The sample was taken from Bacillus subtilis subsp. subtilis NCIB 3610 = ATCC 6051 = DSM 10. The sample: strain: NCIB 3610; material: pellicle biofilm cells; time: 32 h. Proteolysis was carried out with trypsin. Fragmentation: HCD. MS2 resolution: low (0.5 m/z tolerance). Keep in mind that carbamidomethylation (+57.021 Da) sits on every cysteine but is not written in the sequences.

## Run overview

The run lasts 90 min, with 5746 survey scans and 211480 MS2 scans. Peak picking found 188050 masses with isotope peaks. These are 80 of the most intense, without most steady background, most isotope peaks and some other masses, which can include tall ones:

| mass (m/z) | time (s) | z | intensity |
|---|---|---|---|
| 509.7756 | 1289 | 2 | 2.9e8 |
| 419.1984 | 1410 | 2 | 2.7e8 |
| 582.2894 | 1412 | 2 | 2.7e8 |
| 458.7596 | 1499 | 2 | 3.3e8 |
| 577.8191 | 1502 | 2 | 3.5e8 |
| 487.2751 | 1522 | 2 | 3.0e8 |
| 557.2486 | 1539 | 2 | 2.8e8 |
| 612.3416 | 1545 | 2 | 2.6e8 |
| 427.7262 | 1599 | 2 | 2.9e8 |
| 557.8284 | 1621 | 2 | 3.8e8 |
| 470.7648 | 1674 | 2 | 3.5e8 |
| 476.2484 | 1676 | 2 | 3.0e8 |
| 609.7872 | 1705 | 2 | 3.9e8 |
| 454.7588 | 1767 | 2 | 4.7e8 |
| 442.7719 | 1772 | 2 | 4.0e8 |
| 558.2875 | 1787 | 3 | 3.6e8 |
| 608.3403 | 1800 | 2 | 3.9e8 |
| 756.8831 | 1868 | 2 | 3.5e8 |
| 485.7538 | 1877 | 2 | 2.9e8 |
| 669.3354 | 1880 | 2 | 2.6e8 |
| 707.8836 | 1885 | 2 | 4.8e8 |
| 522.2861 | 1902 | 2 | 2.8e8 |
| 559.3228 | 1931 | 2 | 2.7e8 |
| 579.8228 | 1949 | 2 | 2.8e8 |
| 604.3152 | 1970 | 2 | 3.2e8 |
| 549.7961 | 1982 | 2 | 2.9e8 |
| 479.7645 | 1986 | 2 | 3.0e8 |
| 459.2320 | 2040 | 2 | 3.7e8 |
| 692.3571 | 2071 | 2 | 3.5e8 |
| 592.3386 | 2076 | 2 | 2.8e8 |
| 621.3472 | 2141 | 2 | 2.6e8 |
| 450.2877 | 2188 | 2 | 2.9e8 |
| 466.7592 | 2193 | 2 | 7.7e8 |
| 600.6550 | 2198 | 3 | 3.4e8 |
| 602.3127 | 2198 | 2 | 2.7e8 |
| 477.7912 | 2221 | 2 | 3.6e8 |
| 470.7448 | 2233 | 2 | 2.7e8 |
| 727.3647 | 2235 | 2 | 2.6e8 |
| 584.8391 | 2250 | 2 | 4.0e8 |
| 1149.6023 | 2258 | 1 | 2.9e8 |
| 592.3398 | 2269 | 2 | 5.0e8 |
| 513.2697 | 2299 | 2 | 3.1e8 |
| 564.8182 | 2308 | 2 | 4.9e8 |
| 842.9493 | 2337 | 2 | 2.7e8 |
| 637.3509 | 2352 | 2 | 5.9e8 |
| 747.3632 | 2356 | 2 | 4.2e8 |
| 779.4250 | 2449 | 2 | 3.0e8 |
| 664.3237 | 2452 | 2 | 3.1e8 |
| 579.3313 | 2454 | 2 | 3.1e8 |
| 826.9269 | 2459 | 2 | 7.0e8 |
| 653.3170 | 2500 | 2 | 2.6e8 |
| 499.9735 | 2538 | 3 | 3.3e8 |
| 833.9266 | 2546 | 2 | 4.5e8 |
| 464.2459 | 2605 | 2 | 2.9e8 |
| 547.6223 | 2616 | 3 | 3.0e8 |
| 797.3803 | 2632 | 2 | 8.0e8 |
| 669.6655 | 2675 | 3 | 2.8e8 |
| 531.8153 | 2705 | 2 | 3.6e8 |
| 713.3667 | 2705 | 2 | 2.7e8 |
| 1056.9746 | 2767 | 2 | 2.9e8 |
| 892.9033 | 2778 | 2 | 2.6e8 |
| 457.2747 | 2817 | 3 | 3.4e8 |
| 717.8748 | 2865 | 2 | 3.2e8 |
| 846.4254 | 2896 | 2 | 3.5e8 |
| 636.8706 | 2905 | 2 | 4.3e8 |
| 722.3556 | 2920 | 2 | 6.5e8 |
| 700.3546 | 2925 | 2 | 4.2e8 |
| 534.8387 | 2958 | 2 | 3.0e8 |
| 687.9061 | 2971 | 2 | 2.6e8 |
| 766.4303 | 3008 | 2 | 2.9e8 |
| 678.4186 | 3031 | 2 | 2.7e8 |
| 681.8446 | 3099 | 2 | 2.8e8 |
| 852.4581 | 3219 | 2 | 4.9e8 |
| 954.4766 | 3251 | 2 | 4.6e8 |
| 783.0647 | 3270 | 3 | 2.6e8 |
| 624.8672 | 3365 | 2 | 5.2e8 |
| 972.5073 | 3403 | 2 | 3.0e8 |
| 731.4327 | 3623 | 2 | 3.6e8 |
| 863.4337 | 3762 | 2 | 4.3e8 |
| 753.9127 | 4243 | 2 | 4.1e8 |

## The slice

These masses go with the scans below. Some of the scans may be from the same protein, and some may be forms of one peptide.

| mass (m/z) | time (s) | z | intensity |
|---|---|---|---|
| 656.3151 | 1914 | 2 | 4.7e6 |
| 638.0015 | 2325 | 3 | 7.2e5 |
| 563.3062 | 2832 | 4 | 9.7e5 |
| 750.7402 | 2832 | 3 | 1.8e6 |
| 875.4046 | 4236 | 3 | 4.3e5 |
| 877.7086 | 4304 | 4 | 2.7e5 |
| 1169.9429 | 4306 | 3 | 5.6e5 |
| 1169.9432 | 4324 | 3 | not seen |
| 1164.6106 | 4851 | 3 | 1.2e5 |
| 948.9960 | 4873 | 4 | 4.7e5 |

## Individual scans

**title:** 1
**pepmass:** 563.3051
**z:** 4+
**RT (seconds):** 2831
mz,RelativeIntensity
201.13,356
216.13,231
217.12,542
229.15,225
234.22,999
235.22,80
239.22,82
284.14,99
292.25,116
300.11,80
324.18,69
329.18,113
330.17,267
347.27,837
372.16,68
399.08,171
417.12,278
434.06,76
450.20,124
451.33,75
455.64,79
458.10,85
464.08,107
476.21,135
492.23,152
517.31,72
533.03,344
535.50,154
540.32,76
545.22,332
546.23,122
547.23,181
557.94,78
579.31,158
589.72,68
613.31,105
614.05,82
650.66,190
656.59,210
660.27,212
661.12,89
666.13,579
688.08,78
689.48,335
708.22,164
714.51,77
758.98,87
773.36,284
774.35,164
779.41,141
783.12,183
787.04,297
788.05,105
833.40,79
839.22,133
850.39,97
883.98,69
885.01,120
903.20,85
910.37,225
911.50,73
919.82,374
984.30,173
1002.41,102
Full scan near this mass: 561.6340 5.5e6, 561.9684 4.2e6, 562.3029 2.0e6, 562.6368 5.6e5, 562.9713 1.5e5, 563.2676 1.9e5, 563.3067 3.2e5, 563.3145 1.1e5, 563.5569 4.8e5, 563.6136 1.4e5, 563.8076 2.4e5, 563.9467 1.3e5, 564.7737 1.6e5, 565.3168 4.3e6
Fragment ions:
* 234.22 = y_2
* 347.27 = y_3
* 476.21 = y_4
* 547.23 = y_5
* 660.27 = y_6
* 773.36 = y_7
* 533.03 = y_9²⁺
* 714.51 = y_12²⁺
* 783.12 = y_13²⁺
* 833.40 = y_14²⁺
* 883.98 = y_15²⁺
* 589.72 = y_15³⁺
* 919.82 = y_16²⁺
* 984.30 = y_17²⁺
* 656.59 = y_17³⁺
* 689.48 = y_18³⁺
* 284.14 = b_3
* 216.13 = y_2-H2O
* 329.18 = y_3-H2O
* 330.17 = y_3-NH3
* 458.10 = y_4-H2O
* 787.04 = b_14-H2O²⁺
* 661.12 = y_6 isotope
* 774.35 = y_7 isotope
Peptide: AIVEATTHFTDYKLIAELSK 99%

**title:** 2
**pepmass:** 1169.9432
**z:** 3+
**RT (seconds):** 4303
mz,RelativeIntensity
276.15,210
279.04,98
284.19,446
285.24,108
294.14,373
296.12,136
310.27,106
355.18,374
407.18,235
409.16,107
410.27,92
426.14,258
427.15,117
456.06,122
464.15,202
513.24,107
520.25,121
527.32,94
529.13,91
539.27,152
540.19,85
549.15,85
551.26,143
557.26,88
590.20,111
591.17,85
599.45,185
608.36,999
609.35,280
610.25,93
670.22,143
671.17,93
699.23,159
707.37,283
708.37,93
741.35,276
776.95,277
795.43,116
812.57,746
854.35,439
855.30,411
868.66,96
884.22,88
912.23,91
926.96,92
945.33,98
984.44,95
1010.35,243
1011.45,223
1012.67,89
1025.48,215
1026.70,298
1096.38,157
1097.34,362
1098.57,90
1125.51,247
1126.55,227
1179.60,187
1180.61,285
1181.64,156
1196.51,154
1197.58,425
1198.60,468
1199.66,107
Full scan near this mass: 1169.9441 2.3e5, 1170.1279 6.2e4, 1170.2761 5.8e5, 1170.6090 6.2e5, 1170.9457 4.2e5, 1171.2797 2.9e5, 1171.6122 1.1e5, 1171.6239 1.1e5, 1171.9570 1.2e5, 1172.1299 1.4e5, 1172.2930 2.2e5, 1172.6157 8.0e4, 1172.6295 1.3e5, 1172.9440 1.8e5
Fragment ions:
* 294.14 = y_2
* 407.18 = y_3
* 464.15 = y_4
* 551.26 = y_5
* 608.36 = y_6
* 707.37 = y_7
* 854.35 = y_8
* 1010.35 = y_10
* 1125.51 = y_11
* 1196.51 = y_12
* 310.27 = b_3
* 409.16 = b_4
* 670.22 = b_6
* 741.35 = b_7
* 1025.48 = b_11
* 1197.58 = b_13
* 868.66 = b_19²⁺
* 590.20 = y_6-H2O
* 1180.61 = b_13-NH3
* 276.15 = y_5²⁺ or y_2-H2O
* 1179.60 = b_13-H2O or y_12-NH3
* 609.35 = y_6 isotope
* 708.37 = y_7 isotope
* 1181.64 = b_13-NH3 isotope
Peptide: LPVVNFAAGGVATPADAALMM(ox)QLGADGVFVGSGIFK 50%; or LPVVNFAAGGVATPADAALM(ox)MQLGADGVFVGSGIFK 45%
The fragments leave the site open.

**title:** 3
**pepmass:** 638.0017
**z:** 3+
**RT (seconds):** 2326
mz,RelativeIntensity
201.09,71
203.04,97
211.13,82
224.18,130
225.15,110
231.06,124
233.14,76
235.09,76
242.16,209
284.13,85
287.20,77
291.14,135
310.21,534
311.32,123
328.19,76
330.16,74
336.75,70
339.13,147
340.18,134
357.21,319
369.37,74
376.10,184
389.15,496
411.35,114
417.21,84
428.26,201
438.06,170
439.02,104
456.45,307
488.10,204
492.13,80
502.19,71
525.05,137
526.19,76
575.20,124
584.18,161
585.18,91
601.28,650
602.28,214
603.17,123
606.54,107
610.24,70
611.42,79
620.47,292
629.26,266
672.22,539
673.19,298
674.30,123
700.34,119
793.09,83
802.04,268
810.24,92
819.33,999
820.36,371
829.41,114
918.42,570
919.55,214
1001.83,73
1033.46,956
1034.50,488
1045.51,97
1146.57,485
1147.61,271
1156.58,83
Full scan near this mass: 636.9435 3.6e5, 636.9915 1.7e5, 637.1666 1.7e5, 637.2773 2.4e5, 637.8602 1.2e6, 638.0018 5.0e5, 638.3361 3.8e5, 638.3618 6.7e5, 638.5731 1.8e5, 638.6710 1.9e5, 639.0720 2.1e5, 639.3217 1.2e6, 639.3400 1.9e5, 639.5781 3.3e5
Fragment ions:
* 310.21 = y_2
* 810.24 = y_6
* 456.45 = y_7²⁺
* 606.54 = y_10²⁺
* 438.06 = y_11³⁺
* 417.21 = b_3
* 488.10 = b_4
* 601.28 = b_5
* 700.34 = b_6
* 829.41 = b_7
* 620.47 = b_11²⁺
* 802.04 = b_14²⁺
* 201.09 = b_2-H2O
* 584.18 = b_5-NH3
* 492.13 = b_9-H2O²⁺
* 611.42 = b_11-H2O²⁺
* 389.15 = a_3
* 602.28 = b_5 isotope
Peptide: FAK(but)AIVEATTHFTDYK 80%

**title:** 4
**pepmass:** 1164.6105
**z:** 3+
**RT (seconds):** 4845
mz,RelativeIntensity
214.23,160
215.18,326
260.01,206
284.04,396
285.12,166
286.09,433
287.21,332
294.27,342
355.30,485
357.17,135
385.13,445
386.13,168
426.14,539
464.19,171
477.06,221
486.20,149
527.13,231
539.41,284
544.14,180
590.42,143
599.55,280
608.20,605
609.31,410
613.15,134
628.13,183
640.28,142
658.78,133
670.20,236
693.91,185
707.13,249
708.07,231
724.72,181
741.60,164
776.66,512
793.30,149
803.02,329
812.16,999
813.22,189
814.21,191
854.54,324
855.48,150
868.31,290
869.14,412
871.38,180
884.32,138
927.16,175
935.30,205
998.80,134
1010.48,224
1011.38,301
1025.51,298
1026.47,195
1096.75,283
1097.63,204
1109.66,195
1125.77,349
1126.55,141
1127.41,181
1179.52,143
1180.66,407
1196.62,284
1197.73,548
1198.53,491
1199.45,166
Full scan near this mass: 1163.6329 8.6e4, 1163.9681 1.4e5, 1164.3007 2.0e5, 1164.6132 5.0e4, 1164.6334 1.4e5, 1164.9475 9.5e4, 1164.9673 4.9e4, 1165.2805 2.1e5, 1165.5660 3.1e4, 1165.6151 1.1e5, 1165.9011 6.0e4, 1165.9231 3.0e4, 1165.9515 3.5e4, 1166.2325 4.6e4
Fragment ions:
* 294.27 = y_2
* 464.19 = y_4
* 608.20 = y_6
* 854.54 = y_8
* 1010.48 = y_10
* 1125.77 = y_11
* 1196.62 = y_12
* 741.60 = b_7
* 1025.51 = b_11
* 1096.75 = b_12
* 1197.73 = b_13
* 812.16 = b_18²⁺
* 1180.66 = b_13-NH3
* 803.02 = b_18-H2O²⁺
* 855.48 = y_8 isotope
* 1026.47 = b_11 isotope
* 1097.63 = b_12 isotope
* 1198.53 = b_13 isotope
Peptide: LPVVNFAAGGVATPADAALMMQLGADGVFVGSGIFK 99%

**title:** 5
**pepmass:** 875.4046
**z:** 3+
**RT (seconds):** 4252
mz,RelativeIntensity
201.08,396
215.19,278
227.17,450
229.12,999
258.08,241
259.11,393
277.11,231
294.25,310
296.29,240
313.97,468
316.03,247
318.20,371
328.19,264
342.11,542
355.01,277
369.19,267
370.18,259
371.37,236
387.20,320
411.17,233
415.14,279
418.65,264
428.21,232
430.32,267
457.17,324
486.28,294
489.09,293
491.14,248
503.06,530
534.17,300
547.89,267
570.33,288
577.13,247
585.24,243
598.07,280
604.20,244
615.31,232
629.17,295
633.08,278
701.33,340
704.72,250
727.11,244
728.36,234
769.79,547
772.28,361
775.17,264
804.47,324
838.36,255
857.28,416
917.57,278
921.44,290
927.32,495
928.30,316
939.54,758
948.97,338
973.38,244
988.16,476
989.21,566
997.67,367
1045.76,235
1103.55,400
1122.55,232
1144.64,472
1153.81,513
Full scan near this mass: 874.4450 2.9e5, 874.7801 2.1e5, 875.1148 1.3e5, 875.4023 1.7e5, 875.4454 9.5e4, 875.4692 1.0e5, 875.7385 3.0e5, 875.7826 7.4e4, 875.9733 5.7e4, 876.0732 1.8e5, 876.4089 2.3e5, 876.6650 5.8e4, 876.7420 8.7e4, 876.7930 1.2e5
Fragment ions: no assignments
Peptide: none found

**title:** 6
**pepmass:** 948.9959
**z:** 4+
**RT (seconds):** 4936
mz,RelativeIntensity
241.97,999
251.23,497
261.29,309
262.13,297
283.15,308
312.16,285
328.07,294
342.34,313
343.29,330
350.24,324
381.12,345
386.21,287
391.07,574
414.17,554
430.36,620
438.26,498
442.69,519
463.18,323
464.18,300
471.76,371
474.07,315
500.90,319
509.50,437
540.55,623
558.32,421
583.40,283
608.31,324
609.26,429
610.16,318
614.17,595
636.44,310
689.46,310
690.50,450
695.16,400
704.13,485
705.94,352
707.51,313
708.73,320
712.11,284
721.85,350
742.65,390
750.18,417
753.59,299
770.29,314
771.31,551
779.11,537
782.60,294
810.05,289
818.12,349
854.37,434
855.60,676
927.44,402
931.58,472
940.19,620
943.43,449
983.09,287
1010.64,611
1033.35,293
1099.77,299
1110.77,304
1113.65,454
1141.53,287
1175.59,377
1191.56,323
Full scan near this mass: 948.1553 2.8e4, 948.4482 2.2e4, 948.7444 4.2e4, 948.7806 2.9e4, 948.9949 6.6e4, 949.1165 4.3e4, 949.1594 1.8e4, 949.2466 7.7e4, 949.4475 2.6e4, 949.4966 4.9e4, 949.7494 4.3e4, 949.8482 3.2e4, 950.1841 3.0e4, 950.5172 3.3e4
Fragment ions:
* 608.31 = y_6
* 707.51 = y_7
* 854.37 = y_8
* 1010.64 = y_10
* 1099.77 = y_22²⁺
* 414.17 = b_4
* 386.21 = a_4
* 1141.53 = a_12 or b_24-NH3²⁺
Peptide: DGKLPVVNFAAGGVATPADAALMMQLGADGVFVGSGIFK at M+1 55%

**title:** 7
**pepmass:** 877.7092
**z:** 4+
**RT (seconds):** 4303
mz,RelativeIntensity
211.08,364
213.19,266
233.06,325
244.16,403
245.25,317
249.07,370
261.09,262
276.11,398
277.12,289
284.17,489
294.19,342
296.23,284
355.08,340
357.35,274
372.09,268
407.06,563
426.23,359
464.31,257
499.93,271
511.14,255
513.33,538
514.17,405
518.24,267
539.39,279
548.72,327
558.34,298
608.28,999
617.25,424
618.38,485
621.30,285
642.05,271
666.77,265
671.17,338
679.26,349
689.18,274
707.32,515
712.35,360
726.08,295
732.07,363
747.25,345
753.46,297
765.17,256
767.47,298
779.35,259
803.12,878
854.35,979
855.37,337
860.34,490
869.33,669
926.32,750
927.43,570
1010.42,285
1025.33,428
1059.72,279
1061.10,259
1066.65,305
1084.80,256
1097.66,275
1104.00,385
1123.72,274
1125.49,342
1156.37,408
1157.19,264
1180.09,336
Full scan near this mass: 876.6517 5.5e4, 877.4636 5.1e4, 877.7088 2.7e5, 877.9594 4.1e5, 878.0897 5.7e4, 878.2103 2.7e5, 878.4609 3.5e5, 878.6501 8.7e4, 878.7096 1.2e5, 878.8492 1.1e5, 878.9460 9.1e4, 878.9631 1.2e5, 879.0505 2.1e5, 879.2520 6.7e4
Fragment ions:
* 294.19 = y_2
* 407.06 = y_3
* 464.31 = y_4
* 608.28 = y_6
* 707.32 = y_7
* 854.35 = y_8
* 1010.42 = y_10
* 1125.49 = y_11
* 211.08 = b_2
* 869.33 = b_9
* 926.32 = b_10
* 1025.33 = b_11
* 689.18 = y_7-H2O
* 276.11 = y_2-H2O or y_5²⁺
* 1156.37 = b_24²⁺ or y_23²⁺
* 855.37 = y_8 isotope
* 927.43 = b_10 isotope
Peptide: LPVVNFAAGGVATPADAALMM(ox)QLGADGVFVGSGIFK 45%; or LPVVNFAAGGVATPADAALM(ox)MQLGADGVFVGSGIFK 45%
The fragments leave the site open.

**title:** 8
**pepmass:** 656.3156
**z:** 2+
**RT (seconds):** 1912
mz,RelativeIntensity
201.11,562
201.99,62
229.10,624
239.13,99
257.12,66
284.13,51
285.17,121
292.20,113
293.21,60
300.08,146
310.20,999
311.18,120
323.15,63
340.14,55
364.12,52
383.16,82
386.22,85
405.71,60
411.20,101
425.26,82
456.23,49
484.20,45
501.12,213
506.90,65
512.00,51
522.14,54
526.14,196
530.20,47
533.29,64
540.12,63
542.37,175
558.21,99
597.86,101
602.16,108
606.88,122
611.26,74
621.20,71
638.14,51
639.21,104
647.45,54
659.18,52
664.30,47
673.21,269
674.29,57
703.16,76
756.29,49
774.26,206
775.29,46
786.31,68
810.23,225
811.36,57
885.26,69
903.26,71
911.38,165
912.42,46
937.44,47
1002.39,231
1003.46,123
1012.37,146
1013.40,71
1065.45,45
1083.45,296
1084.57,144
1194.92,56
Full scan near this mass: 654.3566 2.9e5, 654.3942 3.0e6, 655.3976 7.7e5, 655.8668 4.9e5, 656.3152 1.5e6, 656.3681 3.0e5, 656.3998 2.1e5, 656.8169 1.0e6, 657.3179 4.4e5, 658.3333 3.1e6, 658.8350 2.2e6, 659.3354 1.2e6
Fragment ions:
* 310.20 = y_2
* 425.26 = y_3
* 526.14 = y_4
* 673.21 = y_5
* 810.23 = y_6
* 405.71 = y_6²⁺
* 911.38 = y_7
* 456.23 = y_7²⁺
* 1012.37 = y_8
* 506.90 = y_8²⁺
* 1083.45 = y_9
* 542.37 = y_9²⁺
* 606.88 = y_10²⁺
* 229.10 = b_2
* 300.08 = b_3
* 639.21 = b_6
* 786.31 = b_7
* 1002.39 = b_9
* 1065.45 = y_9-H2O
* 597.86 = y_10-H2O²⁺
* 383.16 = b_4-H2O
* 484.20 = b_5-H2O
* 621.20 = b_6-H2O
* 201.11 = a_2
* 611.26 = a_6
* 674.29 = y_5 isotope
* 811.36 = y_6 isotope
* 912.42 = y_7 isotope
* 1003.46 = b_9 isotope
* 1013.40 = y_8 isotope
* 1084.57 = y_9 isotope
Peptide: VEATTHFTDYK 99%

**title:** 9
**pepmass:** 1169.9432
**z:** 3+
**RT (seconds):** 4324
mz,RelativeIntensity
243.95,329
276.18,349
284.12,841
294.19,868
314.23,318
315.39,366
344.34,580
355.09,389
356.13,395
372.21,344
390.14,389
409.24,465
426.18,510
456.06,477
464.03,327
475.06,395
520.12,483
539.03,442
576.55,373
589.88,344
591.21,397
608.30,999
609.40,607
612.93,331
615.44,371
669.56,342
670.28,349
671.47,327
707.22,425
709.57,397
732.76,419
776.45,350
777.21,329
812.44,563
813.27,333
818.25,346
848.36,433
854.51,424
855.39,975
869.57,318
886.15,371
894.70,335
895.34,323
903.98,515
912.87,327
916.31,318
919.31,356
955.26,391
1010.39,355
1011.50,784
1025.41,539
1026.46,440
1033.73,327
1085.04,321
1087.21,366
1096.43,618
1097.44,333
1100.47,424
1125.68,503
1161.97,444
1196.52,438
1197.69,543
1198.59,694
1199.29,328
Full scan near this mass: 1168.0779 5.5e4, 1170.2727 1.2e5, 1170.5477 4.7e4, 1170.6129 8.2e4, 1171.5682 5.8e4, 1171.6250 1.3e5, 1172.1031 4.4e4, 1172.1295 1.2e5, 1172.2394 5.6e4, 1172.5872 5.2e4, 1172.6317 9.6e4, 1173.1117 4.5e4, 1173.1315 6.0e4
Relative to scan 4, this peptide measures about 16.00 Da heavier. The peaks in common include that scan's b_12, b_13, y_2, y_6, y_8, y_10, y_11 and y_12.
Fragment ions:
* 294.19 = y_2
* 608.30 = y_6
* 707.22 = y_7
* 854.51 = y_8
* 1010.39 = y_10
* 1125.68 = y_11
* 1196.52 = y_12
* 409.24 = b_4
* 670.28 = b_6
* 812.44 = b_8
* 869.57 = b_9
* 1025.41 = b_11
* 1096.43 = b_12
* 1197.69 = b_13
* 276.18 = y_2-H2O or y_5²⁺
* 813.27 = b_8 isotope
* 1026.46 = b_11 isotope
* 1097.44 = b_12 isotope
Peptide: LPVVNFAAGGVATPADAALM(ox)MQLGADGVFVGSGIFK 60%; or LPVVNFAAGGVATPADAALMM(ox)QLGADGVFVGSGIFK 30%
The fragments leave the site open.

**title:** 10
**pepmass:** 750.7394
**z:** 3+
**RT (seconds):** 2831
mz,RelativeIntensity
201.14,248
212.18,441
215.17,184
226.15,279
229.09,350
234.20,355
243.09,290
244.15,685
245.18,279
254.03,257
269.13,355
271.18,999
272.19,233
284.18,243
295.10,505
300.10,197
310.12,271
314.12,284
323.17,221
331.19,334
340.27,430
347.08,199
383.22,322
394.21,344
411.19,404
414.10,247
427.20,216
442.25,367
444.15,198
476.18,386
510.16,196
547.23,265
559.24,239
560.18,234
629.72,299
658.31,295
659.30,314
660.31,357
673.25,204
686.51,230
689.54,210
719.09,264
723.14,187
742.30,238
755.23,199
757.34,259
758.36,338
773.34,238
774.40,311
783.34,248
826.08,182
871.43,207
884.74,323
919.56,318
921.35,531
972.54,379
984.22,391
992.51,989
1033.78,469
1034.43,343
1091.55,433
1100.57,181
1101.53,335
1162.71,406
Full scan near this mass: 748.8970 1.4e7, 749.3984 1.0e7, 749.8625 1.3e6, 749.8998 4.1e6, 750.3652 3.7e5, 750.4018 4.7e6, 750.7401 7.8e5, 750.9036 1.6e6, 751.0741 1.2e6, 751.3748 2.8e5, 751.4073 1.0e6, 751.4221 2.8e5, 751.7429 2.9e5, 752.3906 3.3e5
Same neutral mass as scan 1, in a different charge state and at about the same time. The peaks in common include scan 1's y_4, y_5, y_6, y_7, y_13²⁺, y_16²⁺, y_17²⁺ and y_18³⁺.
Fragment ions:
* 234.20 = y_2
* 347.08 = y_3
* 476.18 = y_4
* 547.23 = y_5
* 660.31 = y_6
* 773.34 = y_7
* 394.21 = y_10³⁺
* 783.34 = y_13²⁺
* 919.56 = y_16²⁺
* 984.22 = y_17²⁺
* 1033.78 = y_18²⁺
* 689.54 = y_18³⁺
* 284.18 = b_3
* 686.51 = b_7
* 673.25 = b_18³⁺
* 658.31 = a_7
Peptide: AIVEATTHFTDYKLIAELSK 99%

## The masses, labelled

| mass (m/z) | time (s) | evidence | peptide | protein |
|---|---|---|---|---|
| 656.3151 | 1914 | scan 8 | VEATTHFTDYK | pdxS |
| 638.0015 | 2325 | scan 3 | FAK(but)AIVEATTHFTDYK (uncertain) | pdxS, if the peptide is right |
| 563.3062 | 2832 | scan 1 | AIVEATTHFTDYKLIAELSK | pdxS |
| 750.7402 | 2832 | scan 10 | AIVEATTHFTDYKLIAELSK | pdxS |
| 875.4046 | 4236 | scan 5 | unassigned | - |
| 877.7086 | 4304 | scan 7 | LPVVNFAAGGVATPADAALMM(ox)QLGADGVFVGSGIFK (site uncertain) | pdxS |
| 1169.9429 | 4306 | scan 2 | LPVVNFAAGGVATPADAALMM(ox)QLGADGVFVGSGIFK (site uncertain) | pdxS |
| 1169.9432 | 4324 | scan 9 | LPVVNFAAGGVATPADAALM(ox)MQLGADGVFVGSGIFK (site uncertain) | pdxS |
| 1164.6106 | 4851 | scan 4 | LPVVNFAAGGVATPADAALMMQLGADGVFVGSGIFK | pdxS |
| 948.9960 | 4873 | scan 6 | DGKLPVVNFAAGGVATPADAALMMQLGADGVFVGSGIFK at M+1 (uncertain) | pdxS, if the peptide is right |

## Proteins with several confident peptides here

- Scans 1, 2, 4, 7, 8, 9 and 10: 3 peptides of Pyridoxal 5'-phosphate synthase subunit PdxS (pdxS, P37527). These scans cover residues 205-240 and 250-269 of its 294 residues. Scans 3 and 6 may belong here too.